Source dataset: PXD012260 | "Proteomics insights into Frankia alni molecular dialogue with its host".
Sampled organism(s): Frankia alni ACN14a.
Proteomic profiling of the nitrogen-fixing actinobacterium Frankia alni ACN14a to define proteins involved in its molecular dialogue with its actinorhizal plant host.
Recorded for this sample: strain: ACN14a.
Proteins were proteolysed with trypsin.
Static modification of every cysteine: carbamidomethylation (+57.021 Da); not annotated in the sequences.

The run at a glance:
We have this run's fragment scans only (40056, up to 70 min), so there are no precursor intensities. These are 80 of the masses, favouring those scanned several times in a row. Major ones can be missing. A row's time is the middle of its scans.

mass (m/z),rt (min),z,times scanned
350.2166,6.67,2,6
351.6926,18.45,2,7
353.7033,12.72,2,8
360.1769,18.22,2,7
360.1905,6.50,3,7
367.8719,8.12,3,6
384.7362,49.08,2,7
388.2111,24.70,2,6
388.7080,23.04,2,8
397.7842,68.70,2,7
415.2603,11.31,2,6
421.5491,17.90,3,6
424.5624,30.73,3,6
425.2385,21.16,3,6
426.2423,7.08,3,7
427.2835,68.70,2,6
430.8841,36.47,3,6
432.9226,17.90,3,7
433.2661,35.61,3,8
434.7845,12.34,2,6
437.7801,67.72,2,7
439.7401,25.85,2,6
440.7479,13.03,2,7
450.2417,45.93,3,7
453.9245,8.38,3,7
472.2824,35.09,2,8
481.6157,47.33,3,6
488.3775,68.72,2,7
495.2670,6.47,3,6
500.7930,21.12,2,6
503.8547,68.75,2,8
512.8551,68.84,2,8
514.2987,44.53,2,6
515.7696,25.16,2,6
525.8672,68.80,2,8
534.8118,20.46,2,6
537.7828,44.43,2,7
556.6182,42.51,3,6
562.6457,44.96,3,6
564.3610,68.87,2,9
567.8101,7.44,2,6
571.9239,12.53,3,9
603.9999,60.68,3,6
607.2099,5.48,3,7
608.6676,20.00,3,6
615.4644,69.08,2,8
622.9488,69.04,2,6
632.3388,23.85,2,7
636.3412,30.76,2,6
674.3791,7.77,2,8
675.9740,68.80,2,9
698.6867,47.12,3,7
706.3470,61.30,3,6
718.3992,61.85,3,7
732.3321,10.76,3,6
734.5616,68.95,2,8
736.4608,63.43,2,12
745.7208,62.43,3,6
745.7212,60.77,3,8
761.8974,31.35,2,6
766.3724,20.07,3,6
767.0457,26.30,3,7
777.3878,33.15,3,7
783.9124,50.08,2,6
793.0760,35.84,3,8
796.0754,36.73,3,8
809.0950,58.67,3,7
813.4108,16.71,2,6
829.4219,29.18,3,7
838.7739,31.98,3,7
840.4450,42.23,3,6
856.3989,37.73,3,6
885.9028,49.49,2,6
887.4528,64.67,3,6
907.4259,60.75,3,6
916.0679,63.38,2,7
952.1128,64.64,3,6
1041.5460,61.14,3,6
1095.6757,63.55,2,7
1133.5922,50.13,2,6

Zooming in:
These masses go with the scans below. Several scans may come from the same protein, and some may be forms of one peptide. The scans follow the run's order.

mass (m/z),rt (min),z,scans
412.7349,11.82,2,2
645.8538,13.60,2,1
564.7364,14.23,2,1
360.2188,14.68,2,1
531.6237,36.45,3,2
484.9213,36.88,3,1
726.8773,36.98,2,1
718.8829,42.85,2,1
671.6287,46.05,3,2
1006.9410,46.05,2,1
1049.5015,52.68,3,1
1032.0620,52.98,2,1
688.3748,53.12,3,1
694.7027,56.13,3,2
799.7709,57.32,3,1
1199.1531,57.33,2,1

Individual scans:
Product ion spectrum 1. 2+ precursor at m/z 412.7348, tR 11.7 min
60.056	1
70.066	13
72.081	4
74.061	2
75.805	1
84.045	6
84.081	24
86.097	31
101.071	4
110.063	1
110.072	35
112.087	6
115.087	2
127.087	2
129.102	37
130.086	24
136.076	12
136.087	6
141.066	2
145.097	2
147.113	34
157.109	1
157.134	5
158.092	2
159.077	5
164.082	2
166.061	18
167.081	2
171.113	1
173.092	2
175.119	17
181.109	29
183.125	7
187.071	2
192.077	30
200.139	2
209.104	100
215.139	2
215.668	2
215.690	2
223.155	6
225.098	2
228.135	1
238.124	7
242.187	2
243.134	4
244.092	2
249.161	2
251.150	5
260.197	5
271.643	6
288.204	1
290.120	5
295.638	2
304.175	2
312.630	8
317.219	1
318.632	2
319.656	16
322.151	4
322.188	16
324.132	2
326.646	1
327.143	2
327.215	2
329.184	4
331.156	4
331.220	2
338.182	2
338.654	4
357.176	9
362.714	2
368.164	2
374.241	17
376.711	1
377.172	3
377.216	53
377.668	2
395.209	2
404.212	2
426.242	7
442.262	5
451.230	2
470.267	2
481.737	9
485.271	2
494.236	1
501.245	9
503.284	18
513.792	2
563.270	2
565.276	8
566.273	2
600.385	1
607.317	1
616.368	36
Putative peptide: AHIEGGLK (near certain)
Peak assignments: 84.05 is E-18 immonium, 84.08 is K-17 immonium, 86.10 is L/I immonium, 110.07 is H immonium, 129.10 is y1-18, 130.09 is y1-17, 147.11 is y1, 159.08 is int. EG-28, 171.11 is int. GL, 181.11 is a2, 187.07 is int. EG, 209.10 is b2, 215.14 is int. IE-28, 223.16 is int. HI-28, 228.14 is int. GGL, 242.19 is y2-18, 243.13 is int. IE, 244.09 is int. EGG, 251.15 is int. HI, 260.20 is y2, 304.18 is b3-18, 317.22 is y3, 322.19 is b3, 357.18 is int. IEGG, 374.24 is y4, 377.22 is y7(2+), 451.23 is b4, 485.27 is y5-18, 503.28 is y5, 565.28 is b6, 616.37 is y6

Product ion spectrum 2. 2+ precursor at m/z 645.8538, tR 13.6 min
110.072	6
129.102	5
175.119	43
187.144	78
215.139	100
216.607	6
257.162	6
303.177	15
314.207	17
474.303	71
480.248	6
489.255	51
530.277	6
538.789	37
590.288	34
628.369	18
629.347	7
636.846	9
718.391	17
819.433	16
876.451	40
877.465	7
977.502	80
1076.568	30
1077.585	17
Putative peptide: TLVTGTKGTEAGR (near certain)
Peak assignments: 175.12 is y1, 187.14 is a2, 215.14 is b2, 303.18 is y3, 314.21 is b3, 480.25 is y10-18(2+), 489.26 is y10(2+), 530.28 is y11-17(2+), 538.79 is y11(2+), 590.29 is y6, 636.85 is parent-18(2+), 718.39 is y7, 819.43 is y8, 876.45 is y9, 977.50 is y10, 1076.57 is y11

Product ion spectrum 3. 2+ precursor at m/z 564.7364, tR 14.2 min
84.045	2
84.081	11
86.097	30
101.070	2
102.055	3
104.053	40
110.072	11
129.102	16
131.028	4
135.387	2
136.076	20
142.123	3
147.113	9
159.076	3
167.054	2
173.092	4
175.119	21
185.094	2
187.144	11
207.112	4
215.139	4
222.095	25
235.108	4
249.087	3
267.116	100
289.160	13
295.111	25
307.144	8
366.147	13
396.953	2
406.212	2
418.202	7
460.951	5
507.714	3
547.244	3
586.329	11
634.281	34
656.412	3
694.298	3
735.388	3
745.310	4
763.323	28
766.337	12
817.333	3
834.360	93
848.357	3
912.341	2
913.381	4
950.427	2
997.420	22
Putative peptide: MYAESEENR (near certain)
Peak assignments: 84.05 is E-18 immonium, 102.06 is E immonium, 104.05 is M immonium, 136.08 is Y immonium, 175.12 is y1, 207.11 is int. YA-28, 235.11 is int. YA, 267.12 is a2, 289.16 is y2, 295.11 is b2, 366.15 is b3, 418.20 is y3, 547.24 is y4, 634.28 is y5, 745.31 is y6-18, 763.32 is y6, 817.33 is y7-17, 834.36 is y7, 997.42 is y8

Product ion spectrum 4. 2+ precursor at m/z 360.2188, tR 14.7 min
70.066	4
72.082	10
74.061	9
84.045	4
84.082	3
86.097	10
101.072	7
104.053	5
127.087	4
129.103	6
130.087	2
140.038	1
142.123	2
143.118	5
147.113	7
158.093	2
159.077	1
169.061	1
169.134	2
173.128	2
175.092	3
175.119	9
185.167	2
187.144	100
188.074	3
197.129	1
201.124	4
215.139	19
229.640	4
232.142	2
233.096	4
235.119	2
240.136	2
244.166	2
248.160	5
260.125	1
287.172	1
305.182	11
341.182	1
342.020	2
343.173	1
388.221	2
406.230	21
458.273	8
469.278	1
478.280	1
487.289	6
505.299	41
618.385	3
Compared with scan 2, this peptide measures about 571.27 Da lighter. Recurring here: that scan's b2. Shifted by that mass: that scan's y8 to 248.16 (y2 here), y9 to 305.18 (y3 here), y10 to 406.23 (y4 here), y11 to 505.30 (y5 here).
Putative peptide: TLVTGTK (near certain)
Peak assignments: 72.08 is V immonium, 74.06 is a1, 84.08 is K-17 immonium, 86.10 is L/I immonium, 129.10 is y1-18, 130.09 is y1-17, 147.11 is y1, 159.08 is int. TG, 173.13 is int. VT-28, 187.14 is a2, 197.13 is b2-18, 201.12 is int. VT, 215.14 is b2, 248.16 is y2, 260.13 is int. TGT, 287.17 is y3-18, 305.18 is y3, 388.22 is y4-18, 406.23 is y4, 487.29 is y5-18, 505.30 is y5, 618.39 is y6

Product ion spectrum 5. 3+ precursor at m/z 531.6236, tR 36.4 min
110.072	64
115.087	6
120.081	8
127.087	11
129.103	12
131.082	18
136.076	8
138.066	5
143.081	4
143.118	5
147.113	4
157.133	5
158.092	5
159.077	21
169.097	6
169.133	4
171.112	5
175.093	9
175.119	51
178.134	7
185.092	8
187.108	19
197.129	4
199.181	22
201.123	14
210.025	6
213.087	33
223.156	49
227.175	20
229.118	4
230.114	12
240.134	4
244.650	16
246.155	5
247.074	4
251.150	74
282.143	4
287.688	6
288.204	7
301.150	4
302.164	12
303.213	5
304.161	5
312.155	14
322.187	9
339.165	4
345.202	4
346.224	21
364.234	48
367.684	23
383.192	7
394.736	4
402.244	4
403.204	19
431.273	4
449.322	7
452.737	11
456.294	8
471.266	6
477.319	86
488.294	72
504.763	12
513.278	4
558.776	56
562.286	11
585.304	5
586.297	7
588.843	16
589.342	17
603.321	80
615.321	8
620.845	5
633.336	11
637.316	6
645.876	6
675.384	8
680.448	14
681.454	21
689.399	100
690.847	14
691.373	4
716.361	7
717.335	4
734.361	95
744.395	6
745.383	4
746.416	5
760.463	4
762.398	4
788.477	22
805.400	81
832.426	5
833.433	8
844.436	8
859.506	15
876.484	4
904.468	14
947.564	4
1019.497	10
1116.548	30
Putative peptide: HLIIPDVAMDGQKR (near certain)
Peak assignments: 110.07 is H immonium, 143.12 is int. VA-28, 158.09 is y1-17, 171.11 is int. VA, 175.12 is y1, 185.09 is int. PD-28, 199.18 is int. LI-28, 213.09 is int. PD, 223.16 is a2, 227.18 is int. LI, 244.65 is y4(2+), 247.07 is int. MD, 251.15 is b2, 287.69 is b5(2+), 302.16 is y5(2+), 303.21 is y2, 312.16 is int. PDV, 345.20 is b6(2+), 346.22 is b3-18, 364.23 is b3, 367.68 is y6(2+), 383.19 is int. PDVA, 394.74 is b7(2+), 403.20 is y7(2+), 431.27 is y3, 449.32 is a4, 452.74 is y8(2+), 471.27 is y4-17, 477.32 is b4, 488.29 is y4, 558.78 is y10(2+), 586.30 is y5-17, 603.32 is y5, 615.32 is y11(2+), 637.32 is b12-17(2+), 689.40 is b6, 717.34 is y6-17, 734.36 is y6, 805.40 is y7, 859.51 is b8, 904.47 is y8, 1019.50 is y9, 1116.55 is y10

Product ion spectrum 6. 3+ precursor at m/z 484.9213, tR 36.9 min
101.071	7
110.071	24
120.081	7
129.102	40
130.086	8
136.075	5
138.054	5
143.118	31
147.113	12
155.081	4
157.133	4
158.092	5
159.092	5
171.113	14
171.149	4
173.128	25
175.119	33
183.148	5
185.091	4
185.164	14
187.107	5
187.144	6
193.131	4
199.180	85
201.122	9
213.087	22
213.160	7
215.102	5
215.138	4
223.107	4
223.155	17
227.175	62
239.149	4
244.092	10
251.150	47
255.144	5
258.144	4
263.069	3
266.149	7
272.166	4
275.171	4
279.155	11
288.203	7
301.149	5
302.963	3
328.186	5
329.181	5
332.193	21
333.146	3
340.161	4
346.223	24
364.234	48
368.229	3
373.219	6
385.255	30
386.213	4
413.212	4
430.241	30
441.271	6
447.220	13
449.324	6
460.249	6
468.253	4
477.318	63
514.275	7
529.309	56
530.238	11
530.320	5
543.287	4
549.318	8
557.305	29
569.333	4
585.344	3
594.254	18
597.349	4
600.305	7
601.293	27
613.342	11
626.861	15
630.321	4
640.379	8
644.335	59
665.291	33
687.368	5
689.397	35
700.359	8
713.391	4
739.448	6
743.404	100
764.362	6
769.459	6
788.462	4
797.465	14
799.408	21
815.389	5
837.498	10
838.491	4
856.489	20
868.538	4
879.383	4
Compared with scan 5, this peptide measures about 140.11 Da lighter. Recurring here: scan 5's b2, b3, b4 and b6. Shifted by that mass, divided by the ion's charge: that scan's y6 to 594.25 (y5 here), y7 to 665.29 (y6 here), y7(2+) to 333.15 (y6(2+) here), y8 to 764.36 (y7 here), y9 to 879.38 (y8 here).
Putative peptide: HLIIPDVAM(ox)DGQK (near certain)
Peak assignments: 101.07 is Q immonium, 110.07 is H immonium, 129.10 is y1-18, 130.09 is y1-17, 147.11 is y1, 223.16 is a2, 251.15 is b2, 258.14 is y2-17, 275.17 is y2, 301.15 is y6-64(2+), 332.19 is y3, 333.15 is y6(2+), 346.22 is b3-18, 364.23 is b3, 447.22 is y4, 449.32 is a4, 477.32 is b4, 594.25 is y5, 601.29 is y6-64, 665.29 is y6, 689.40 is b6, 700.36 is y7-64, 764.36 is y7, 788.46 is b7, 815.39 is y8-64, 879.38 is y8

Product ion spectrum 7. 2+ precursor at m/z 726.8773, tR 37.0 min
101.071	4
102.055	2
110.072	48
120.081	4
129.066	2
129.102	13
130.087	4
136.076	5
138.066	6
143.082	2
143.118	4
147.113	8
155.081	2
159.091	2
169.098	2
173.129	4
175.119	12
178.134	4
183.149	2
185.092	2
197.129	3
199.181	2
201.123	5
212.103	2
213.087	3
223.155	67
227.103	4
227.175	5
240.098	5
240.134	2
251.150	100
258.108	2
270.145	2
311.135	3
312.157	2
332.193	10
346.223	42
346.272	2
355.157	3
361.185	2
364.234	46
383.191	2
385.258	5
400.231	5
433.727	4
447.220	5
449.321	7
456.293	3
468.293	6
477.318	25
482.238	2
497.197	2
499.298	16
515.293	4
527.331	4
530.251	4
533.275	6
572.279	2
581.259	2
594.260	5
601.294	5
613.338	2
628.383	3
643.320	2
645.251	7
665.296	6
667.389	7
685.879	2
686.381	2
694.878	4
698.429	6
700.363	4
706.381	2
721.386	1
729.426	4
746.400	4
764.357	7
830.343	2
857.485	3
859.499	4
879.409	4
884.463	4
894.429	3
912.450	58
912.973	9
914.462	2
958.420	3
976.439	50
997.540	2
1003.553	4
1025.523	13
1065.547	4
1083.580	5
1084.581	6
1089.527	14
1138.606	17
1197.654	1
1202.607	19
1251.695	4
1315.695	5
The same neutral mass as scan 6, in a different charge state and at about the same time. Recurring here: scan 6's b3, b4, y1, y3, y4, y5, y6 and y7.
Putative peptide: HLIIPDVAM(ox)DGQK (near certain)
Peak assignments: 101.07 is Q immonium, 110.07 is H immonium, 129.10 is y1-18, 130.09 is y1-17, 147.11 is y1, 185.09 is int. PD-28, 199.18 is int. LI-28, 213.09 is int. PD, 223.16 is a2, 227.18 is int. LI, 251.15 is b2, 312.16 is int. PDV, 332.19 is y3, 346.22 is b3-18, 364.23 is b3, 383.19 is int. PDVA, 447.22 is y4, 449.32 is a4, 477.32 is b4, 594.26 is y5, 601.29 is y6-64, 645.25 is int. PDVAM(ox)D, 665.30 is y6, 694.88 is parent-64(2+), 700.36 is y7-64, 764.36 is y7, 859.50 is b8, 976.44 is y9, 1025.52 is y10-64, 1089.53 is y10, 1138.61 is y11-64, 1202.61 is y11, 1251.70 is y12-64, 1315.70 is y12

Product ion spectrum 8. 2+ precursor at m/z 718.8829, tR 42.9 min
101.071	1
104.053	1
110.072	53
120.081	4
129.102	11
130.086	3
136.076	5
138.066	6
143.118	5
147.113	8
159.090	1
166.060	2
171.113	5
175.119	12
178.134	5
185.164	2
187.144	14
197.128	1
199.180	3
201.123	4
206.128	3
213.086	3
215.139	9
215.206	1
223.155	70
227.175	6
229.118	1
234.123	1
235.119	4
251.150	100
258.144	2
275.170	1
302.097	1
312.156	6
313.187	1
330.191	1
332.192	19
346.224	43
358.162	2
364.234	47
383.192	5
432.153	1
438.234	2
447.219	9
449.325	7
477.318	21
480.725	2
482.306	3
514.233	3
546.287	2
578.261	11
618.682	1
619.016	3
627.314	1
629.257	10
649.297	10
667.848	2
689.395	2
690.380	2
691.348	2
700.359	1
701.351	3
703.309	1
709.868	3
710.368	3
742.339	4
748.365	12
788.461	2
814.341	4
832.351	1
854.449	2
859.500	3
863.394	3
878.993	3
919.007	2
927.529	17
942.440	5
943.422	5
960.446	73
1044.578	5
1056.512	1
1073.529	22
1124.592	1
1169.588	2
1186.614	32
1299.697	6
Against scan 7, this peptide measures about 15.99 Da lighter. Shared peaks include scan 7's b2, b3, b4, b8, y1, y3 and y4. Moved by the same mass: scan 7's y5 to 578.26, y6 to 649.30, y7 to 748.37, y9 to 960.45, y10 to 1073.53.
Putative peptide: HLIIPDVAMDGQK (near certain)
Peak assignments: 101.07 is Q immonium, 104.05 is M immonium, 110.07 is H immonium, 129.10 is y1-18, 130.09 is y1-17, 143.12 is int. VA-28, 147.11 is y1, 171.11 is int. VA, 199.18 is int. LI-28, 213.09 is int. PD, 223.16 is a2, 227.18 is int. LI, 251.15 is b2, 258.14 is y2-17, 275.17 is y2, 312.16 is int. PDV, 332.19 is y3, 346.22 is b3-18, 364.23 is b3, 383.19 is int. PDVA, 432.15 is int. MDGQ, 447.22 is y4, 449.33 is a4, 477.32 is b4, 480.73 is y9(2+), 514.23 is int. PDVAM, 578.26 is y5, 629.26 is int. PDVAMD, 649.30 is y6, 689.40 is b6, 710.37 is parent-17(2+), 748.37 is y7, 788.46 is b7, 859.50 is b8, 863.39 is y8, 942.44 is y9-18, 943.42 is y9-17, 960.45 is y9, 1056.51 is y10-17, 1073.53 is y10, 1169.59 is y11-17, 1186.61 is y11, 1299.70 is y12

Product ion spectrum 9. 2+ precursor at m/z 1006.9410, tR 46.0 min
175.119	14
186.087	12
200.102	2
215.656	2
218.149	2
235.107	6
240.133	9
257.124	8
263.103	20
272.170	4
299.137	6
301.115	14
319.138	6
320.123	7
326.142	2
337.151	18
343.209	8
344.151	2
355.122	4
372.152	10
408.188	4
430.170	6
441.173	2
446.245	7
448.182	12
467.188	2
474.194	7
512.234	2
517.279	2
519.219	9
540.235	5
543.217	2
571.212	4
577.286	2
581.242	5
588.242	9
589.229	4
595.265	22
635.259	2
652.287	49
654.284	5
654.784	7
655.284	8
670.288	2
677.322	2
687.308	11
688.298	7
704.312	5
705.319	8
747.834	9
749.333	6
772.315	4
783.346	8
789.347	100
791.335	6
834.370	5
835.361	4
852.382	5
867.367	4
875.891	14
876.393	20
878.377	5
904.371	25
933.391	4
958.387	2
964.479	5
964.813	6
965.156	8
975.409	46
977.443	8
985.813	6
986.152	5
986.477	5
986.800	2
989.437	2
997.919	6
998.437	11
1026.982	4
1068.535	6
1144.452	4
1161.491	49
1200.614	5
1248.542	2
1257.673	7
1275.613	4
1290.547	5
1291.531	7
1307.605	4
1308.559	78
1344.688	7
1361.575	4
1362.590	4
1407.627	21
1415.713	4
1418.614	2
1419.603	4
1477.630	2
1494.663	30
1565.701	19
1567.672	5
Putative peptide: FDGQASVFWADHGPCYR (near certain)
Peak assignments: 175.12 is y1, 186.09 is int. GQ, 200.10 is int. QA, 235.11 is a2, 257.12 is int. GQA, 263.10 is b2, 301.12 is int. DGQ, 320.12 is b3, 372.15 is int. DGQA, 430.17 is b4-18, 448.18 is b4, 519.22 is b5, 581.24 is y9(2+), 588.24 is b6-18, 589.23 is b6-17, 595.27 is y4, 635.26 is y5-17, 652.29 is y5, 654.78 is y10(2+), 655.28 is y10(2+) 13C, 677.32 is a7, 687.31 is b7-18, 688.30 is b7-17, 704.31 is y11(2+), 705.32 is b7, 747.83 is y12(2+), 749.33 is b14-18(2+), 772.32 is y6-17, 783.35 is y13(2+), 789.35 is y6, 834.37 is b8-18, 835.36 is b8-17, 852.38 is b8, 867.37 is y15-17(2+), 875.89 is y15(2+), 876.39 is y15(2+) 13C, 904.37 is y7, 933.39 is y16(2+), 958.39 is y8-17, 975.41 is y8, 997.92 is parent-18(2+), 998.44 is parent-17(2+), 1144.45 is y9-17, 1161.49 is y9, 1290.55 is y10-18, 1291.53 is y10-17, 1308.56 is y10, 1361.58 is b12, 1407.63 is y11, 1418.61 is b13, 1477.63 is y12-17, 1494.66 is y12, 1565.70 is y13

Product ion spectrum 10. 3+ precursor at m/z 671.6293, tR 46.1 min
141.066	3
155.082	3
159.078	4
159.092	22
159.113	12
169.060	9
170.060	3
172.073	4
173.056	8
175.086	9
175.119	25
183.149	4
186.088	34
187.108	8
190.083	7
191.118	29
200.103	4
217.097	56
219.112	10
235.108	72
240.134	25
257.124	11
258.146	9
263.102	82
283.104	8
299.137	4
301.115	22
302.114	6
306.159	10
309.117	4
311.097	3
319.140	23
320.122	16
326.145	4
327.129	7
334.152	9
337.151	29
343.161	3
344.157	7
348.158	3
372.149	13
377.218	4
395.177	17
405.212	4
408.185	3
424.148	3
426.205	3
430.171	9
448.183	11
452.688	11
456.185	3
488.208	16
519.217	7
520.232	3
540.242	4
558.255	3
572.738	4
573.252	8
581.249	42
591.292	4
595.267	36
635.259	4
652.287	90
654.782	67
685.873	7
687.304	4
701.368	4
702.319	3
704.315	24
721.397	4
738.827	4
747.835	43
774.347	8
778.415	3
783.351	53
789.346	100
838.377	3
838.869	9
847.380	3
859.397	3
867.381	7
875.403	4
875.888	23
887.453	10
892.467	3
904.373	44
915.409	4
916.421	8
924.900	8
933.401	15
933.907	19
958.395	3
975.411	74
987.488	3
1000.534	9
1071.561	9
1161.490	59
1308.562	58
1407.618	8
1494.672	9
Same neutral mass as scan 9, at another charge and at about the same time. Shared peaks include that scan's y10, y10(2+), y11, y11(2+), y12(2+), y13(2+), y15(2+) and y16(2+).
Putative peptide: FDGQASVFWADHGPCYR (near certain)
Peak assignments: 141.07 is int. AS-18, 155.08 is int. GP, 159.08 is int. AS, 159.09 is W immonium, 159.11 is int. SV-28, 173.06 is int. DG, 175.12 is y1, 186.09 is int. GQ, 187.11 is int. SV, 200.10 is int. QA, 235.11 is a2, 240.13 is int. ASV-18, 257.12 is int. GQA, 258.15 is int. ASV, 263.10 is b2, 301.12 is int. DGQ, 302.11 is b3-18, 306.16 is int. FW-28, 320.12 is b3, 334.15 is int. FW, 344.16 is int. GQAS, 372.15 is int. DGQA, 395.18 is y6(2+), 405.21 is int. ASVF, 430.17 is b4-18, 448.18 is b4, 452.69 is y7(2+), 488.21 is y8(2+), 519.22 is b5, 572.74 is y9-17(2+), 581.25 is y9(2+), 595.27 is y4, 635.26 is y5-17, 652.29 is y5, 654.78 is y10(2+), 687.30 is b7-18, 704.32 is y11(2+), 738.83 is y12-18(2+), 747.84 is y12(2+), 774.35 is y13-18(2+), 783.35 is y13(2+), 789.35 is y6, 838.38 is y14-18(2+), 838.87 is y14-17(2+), 847.38 is y14(2+), 867.38 is y15-17(2+), 875.89 is y15(2+), 904.37 is y7, 924.90 is y16-17(2+), 933.40 is y16(2+), 933.91 is y16(2+) 13C, 975.41 is y8, 1161.49 is y9, 1308.56 is y10, 1407.62 is y11

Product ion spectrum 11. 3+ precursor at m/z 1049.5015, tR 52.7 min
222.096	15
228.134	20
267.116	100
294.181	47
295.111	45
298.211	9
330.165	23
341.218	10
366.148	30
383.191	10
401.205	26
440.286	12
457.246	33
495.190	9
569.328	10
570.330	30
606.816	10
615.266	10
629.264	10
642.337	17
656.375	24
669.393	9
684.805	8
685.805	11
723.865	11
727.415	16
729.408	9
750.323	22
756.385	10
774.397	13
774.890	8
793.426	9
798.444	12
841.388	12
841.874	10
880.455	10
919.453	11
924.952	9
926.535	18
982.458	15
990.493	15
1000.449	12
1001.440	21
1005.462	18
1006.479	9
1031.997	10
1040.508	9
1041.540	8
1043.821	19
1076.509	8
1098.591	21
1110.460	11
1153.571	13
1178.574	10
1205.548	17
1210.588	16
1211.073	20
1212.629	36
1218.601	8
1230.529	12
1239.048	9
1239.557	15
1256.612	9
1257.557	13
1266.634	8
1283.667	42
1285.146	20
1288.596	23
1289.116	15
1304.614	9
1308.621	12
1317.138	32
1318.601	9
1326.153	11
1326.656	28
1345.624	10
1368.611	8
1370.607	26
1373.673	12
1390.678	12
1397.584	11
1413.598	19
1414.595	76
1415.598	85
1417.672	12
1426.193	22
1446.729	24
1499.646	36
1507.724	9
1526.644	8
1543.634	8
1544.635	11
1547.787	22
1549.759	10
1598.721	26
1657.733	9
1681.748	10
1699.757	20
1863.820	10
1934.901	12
Putative peptide: MYAESEENRFLEVTYANGDKEVLYFK selected as M+1 (near certain)
Peak assignments: 267.12 is a2, 294.18 is y2, 295.11 is b2, 330.17 is int. EVT, 366.15 is b3, 457.25 is y3, 495.19 is b4, 570.33 is y4, 606.82 is y10(2+), 629.26 is b10(2+), 642.34 is y11(2+), 669.39 is y5, 685.81 is b11(2+), 723.87 is y12(2+), 750.32 is b12(2+), 774.40 is y13(2+), 798.44 is y6, 841.39 is b14-18(2+), 841.87 is b14-17(2+), 926.54 is y7, 1098.59 is y9, 1110.46 is b9, 1212.63 is y10, 1230.53 is b21-17(2+), 1239.05 is b21(2+), 1239.56 is b21(2+) 13C, 1266.63 is y11-17, 1283.67 is y11, 1288.60 is b22(2+), 1317.14 is y22-18(2+), 1326.15 is y22(2+), 1326.66 is y22(2+) 13C, 1370.61 is b11, 1390.68 is y23(2+), 1426.19 is y24(2+), 1446.73 is y12, 1499.65 is b12, 1507.72 is y25(2+), 1547.79 is y13, 1598.72 is b13, 1681.75 is b14-18, 1699.76 is b14

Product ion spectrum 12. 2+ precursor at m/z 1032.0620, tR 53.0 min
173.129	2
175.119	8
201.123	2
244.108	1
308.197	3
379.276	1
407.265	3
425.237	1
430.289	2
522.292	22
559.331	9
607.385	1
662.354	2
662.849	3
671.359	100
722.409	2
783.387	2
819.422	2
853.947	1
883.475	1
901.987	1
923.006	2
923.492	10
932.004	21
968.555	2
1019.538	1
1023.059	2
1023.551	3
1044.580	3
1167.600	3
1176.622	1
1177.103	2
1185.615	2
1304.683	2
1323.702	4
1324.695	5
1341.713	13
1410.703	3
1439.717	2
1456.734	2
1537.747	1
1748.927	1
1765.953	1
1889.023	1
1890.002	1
Putative peptide: SLPPLVDPAEGLTVDEVRR (very likely)
Peak assignments: 173.13 is a2, 175.12 is y1, 201.12 is b2, 308.20 is int. LPP, 407.27 is int. PPLV, 425.24 is int. PLVD, 430.29 is y3, 522.29 is int. PPLVD, 559.33 is y4, 607.39 is b6, 662.35 is y12-18(2+), 662.85 is y12-17(2+), 671.36 is y12(2+), 722.41 is b7, 883.48 is y16(2+), 923.01 is y17-18(2+), 923.49 is y17-17(2+), 932.00 is y17(2+), 1019.54 is b10, 1023.06 is parent-18(2+), 1023.55 is parent-17(2+), 1044.58 is y9, 1323.70 is y12-18, 1324.70 is y12-17, 1341.71 is y12, 1439.72 is y13-17, 1456.73 is y13, 1748.93 is y16-17, 1765.95 is y16

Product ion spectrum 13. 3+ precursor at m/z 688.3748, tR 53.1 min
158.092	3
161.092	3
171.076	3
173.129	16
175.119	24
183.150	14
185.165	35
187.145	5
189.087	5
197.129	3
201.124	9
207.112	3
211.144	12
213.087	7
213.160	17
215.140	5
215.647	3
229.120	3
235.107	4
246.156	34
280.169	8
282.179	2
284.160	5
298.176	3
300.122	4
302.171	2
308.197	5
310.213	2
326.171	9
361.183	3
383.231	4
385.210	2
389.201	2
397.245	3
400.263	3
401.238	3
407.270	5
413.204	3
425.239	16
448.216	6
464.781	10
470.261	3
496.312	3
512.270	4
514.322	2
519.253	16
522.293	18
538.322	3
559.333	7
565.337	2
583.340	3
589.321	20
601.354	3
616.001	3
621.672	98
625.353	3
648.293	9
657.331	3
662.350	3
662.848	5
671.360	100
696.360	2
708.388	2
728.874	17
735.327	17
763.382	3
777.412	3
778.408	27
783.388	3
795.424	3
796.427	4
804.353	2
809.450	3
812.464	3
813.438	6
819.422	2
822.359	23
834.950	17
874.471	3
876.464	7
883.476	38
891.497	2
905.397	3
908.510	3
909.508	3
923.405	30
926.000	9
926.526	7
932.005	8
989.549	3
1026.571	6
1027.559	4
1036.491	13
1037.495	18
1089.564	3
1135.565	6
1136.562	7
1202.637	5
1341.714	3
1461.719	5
The same neutral mass as scan 12, in a different charge state and at about the same time. Recurring here: scan 12's b2, y1, y4, y12, y12(2+), y16(2+) and y17(2+).
Putative peptide: SLPPLVDPAEGLTVDEVRR (near certain)
Peak assignments: 158.09 is y1-17, 173.13 is a2, 175.12 is y1, 201.12 is b2, 215.65 is y3(2+), 280.17 is y4(2+), 298.18 is b3, 308.20 is int. LPP, 310.21 is int. PLV, 425.24 is int. PLVD, 522.29 is int. PPLVD, 559.33 is y4, 589.32 is y16(3+), 621.67 is y17(3+), 657.33 is y5-17, 662.35 is y12-18(2+), 662.85 is y12-17(2+), 671.36 is y12(2+), 728.87 is y13(2+), 778.41 is y14(2+), 834.95 is y15(2+), 874.47 is y7, 883.48 is y16(2+), 932.01 is y17(2+), 1026.57 is y9-18, 1027.56 is y9-17, 1341.71 is y12

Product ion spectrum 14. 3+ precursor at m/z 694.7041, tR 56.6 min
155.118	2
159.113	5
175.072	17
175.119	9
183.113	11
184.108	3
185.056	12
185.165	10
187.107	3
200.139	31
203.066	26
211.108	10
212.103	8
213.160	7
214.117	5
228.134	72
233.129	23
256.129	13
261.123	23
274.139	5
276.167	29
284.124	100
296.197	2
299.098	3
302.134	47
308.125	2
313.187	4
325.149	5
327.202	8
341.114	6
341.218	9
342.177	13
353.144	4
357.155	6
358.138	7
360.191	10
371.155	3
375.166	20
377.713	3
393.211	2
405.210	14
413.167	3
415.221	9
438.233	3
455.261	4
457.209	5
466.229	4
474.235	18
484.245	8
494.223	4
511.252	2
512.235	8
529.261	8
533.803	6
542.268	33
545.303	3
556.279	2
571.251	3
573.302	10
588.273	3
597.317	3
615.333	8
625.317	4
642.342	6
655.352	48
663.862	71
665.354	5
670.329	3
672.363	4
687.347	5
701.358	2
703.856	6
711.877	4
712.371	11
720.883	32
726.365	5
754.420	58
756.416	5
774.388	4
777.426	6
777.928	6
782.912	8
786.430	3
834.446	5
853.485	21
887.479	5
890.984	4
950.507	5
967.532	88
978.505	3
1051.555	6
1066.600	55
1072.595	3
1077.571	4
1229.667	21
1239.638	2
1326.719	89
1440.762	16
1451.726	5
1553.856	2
Putative peptide: DSVLNINPYVNVVLHETR (near certain)
Peak assignments: 159.11 is int. SV-28, 175.07 is a2, 175.12 is y1, 184.11 is int. NP-28, 185.06 is b2-18, 185.17 is int. VL-28, 187.11 is int. SV, 200.14 is int. LN-28, 203.07 is b2, 212.10 is int. NP, 213.16 is int. VL, 214.12 is int. VN, 228.13 is int. LN, 233.13 is int. PY-28, 261.12 is int. PY, 274.14 is a3, 276.17 is y2, 284.12 is b3-18, 302.13 is b3, 313.19 is int. VNV, 327.20 is int. VLN, 341.22 is int. LNI, 342.18 is int. NIN, 360.19 is int. PYV, 375.17 is int. NPY, 377.71 is y6(2+), 405.21 is y3, 415.22 is b4, 455.26 is int. LNIN, 474.24 is int. NPYV, 511.25 is b5-18, 512.24 is b5-17, 529.26 is b5, 533.80 is y9(2+), 542.27 is y4, 573.30 is int. PYVNV, 615.33 is y10(2+), 625.32 is b6-17, 642.34 is b6, 655.35 is y5, 663.86 is y11(2+), 711.88 is y12-18(2+), 712.37 is y12-17(2+), 720.88 is y12(2+), 754.42 is y6, 777.43 is y13(2+), 777.93 is y13(2+) 13C, 834.45 is y14(2+), 853.49 is y7, 890.98 is y15(2+), 950.51 is y8-17, 967.53 is y8, 1066.60 is y9, 1229.67 is y10, 1326.72 is y11, 1440.76 is y12, 1553.86 is y13

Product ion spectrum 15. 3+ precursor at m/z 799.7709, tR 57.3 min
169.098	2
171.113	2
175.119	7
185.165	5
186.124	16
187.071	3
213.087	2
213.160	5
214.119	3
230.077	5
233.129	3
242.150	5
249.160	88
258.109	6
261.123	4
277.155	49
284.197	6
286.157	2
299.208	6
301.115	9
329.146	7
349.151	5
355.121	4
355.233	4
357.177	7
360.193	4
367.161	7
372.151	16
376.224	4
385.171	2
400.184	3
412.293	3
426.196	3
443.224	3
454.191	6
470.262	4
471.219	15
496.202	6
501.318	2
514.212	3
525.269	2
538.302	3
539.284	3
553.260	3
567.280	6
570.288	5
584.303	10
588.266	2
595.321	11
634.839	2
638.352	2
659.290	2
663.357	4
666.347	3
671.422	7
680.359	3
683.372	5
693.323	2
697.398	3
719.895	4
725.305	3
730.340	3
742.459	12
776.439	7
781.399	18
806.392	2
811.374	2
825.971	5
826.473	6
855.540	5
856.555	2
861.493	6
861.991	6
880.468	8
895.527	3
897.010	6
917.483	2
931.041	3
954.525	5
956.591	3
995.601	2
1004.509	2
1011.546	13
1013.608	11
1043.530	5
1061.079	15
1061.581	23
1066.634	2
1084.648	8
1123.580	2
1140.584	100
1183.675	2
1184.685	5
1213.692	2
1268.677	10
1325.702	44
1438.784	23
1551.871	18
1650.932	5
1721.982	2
Putative peptide: YLVNDAAVLLGKPYVWGSIYR (near certain)
Peak assignments: 171.11 is int. AV, 175.12 is y1, 185.17 is int. LV-28, 186.12 is int. GK, 187.07 is int. DA, 213.16 is int. LV, 214.12 is int. VN, 230.08 is int. ND, 233.13 is int. PY-28, 242.15 is int. AAV, 249.16 is a2, 258.11 is int. DAA, 261.12 is int. PY, 277.16 is b2, 284.20 is int. AVL, 286.16 is int. VW, 299.21 is int. LGK, 301.12 is int. NDA, 329.15 is int. VND, 355.23 is int. AAVL, 357.18 is int. DAAV, 360.19 is int. PYV, 372.15 is int. NDAA, 376.22 is b3, 400.18 is int. VNDA, 412.29 is int. LLGK, 538.30 is y4, 588.27 is b5-17, 595.32 is y5, 634.84 is y10(2+), 663.36 is y11(2+), 719.90 is y12(2+), 730.34 is b7-17, 776.44 is y13(2+), 781.40 is y6, 825.97 is y14(2+), 826.47 is y14(2+) 13C, 861.49 is y15(2+), 861.99 is y15(2+) 13C, 880.47 is y7, 897.01 is y16(2+), 954.53 is y17(2+), 1011.55 is y18(2+), 1043.53 is y8, 1061.08 is y19(2+), 1061.58 is y19(2+) 13C, 1140.58 is y9, 1268.68 is y10, 1325.70 is y11, 1438.78 is y12, 1551.87 is y13, 1650.93 is y14, 1721.98 is y15

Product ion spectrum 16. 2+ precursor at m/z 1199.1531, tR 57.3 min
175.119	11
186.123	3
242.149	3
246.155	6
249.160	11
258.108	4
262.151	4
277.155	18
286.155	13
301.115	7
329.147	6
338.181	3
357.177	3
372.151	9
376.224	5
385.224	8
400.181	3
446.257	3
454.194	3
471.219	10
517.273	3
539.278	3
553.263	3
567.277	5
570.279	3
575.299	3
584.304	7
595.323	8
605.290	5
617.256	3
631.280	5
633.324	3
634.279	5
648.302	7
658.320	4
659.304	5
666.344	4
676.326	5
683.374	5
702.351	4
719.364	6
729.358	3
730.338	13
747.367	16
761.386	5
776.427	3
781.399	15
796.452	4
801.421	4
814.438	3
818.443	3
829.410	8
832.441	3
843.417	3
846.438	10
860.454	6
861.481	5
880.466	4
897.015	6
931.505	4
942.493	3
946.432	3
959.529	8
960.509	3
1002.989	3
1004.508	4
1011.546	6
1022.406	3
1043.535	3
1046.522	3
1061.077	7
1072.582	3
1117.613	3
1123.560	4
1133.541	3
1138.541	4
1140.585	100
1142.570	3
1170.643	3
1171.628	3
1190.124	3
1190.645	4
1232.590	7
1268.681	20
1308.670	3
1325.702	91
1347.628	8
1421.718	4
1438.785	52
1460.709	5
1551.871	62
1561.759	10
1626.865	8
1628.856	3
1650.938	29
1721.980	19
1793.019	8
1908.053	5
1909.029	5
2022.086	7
Same neutral mass as scan 15, in a different charge state and at about the same time. Shared peaks include that scan's y12, y13, y14, y15, y15(2+), y16(2+), y18(2+) and y19(2+).
Putative peptide: YLVNDAAVLLGKPYVWGSIYR (near certain)
Peak assignments: 175.12 is y1, 186.12 is int. GK, 242.15 is int. AAV, 249.16 is a2, 258.11 is int. DAA, 277.16 is b2, 286.16 is int. VW, 301.12 is int. NDA, 329.15 is int. VND, 338.18 is y2, 357.18 is int. DAAV, 372.15 is int. NDAA, 376.22 is b3, 400.18 is int. VNDA, 595.32 is y5, 605.29 is b5, 658.32 is b6-18, 659.30 is b6-17, 676.33 is b6, 729.36 is b7-18, 730.34 is b7-17, 747.37 is b7, 781.40 is y6, 818.44 is a8, 829.41 is b8-17, 846.44 is b8, 861.48 is y15(2+), 880.47 is y7, 897.02 is y16(2+), 942.49 is b9-17, 959.53 is b9, 1011.55 is y18(2+), 1043.54 is y8, 1061.08 is y19(2+), 1117.61 is y20(2+), 1123.56 is y9-17, 1140.59 is y9, 1190.65 is parent-17(2+), 1268.68 is y10, 1308.67 is y11-17, 1325.70 is y11, 1438.79 is y12, 1551.87 is y13, 1650.94 is y14, 1721.98 is y15, 1793.02 is y16, 1908.05 is y17, 2022.09 is y18

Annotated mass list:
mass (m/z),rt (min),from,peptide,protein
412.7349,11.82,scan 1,AHIEGGLK,arc
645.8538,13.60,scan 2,TLVTGTKGTEAGR,arc
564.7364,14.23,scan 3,MYAESEENR,arc
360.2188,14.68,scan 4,TLVTGTK,arc
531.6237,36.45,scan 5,HLIIPDVAMDGQKR,moeB
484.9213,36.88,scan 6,HLIIPDVAM(ox)DGQK,moeB
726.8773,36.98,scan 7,HLIIPDVAM(ox)DGQK,moeB
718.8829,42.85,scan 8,HLIIPDVAMDGQK,moeB
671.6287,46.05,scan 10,FDGQASVFWADHGPCYR,moeB
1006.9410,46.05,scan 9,FDGQASVFWADHGPCYR,moeB
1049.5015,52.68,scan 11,MYAESEENRFLEVTYANGDKEVLYFK selected as M+1,arc
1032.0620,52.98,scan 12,SLPPLVDPAEGLTVDEVRR,moeB
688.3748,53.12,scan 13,SLPPLVDPAEGLTVDEVRR,moeB
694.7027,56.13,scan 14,DSVLNINPYVNVVLHETR,moeB
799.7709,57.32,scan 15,YLVNDAAVLLGKPYVWGSIYR,moeB
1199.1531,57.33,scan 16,YLVNDAAVLLGKPYVWGSIYR,moeB

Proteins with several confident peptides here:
- Scans 1, 2, 3, 4 and 11: 5 peptides of Proteasome-associated ATPase (arc, Q0RLU1). These scans cover residues 477-502, 524-531 and 577-589 of its 601 residues.
- Scans 5, 6, 7, 8, 9, 10, 12, 13, 14, 15 and 16: 6 peptides of Probable adenylyltransferase/sulfurtransferase MoeZ (moeB, Q0RD00). These scans cover residues 2-20, 24-37, 101-118 and 145-182 of its 390 residues.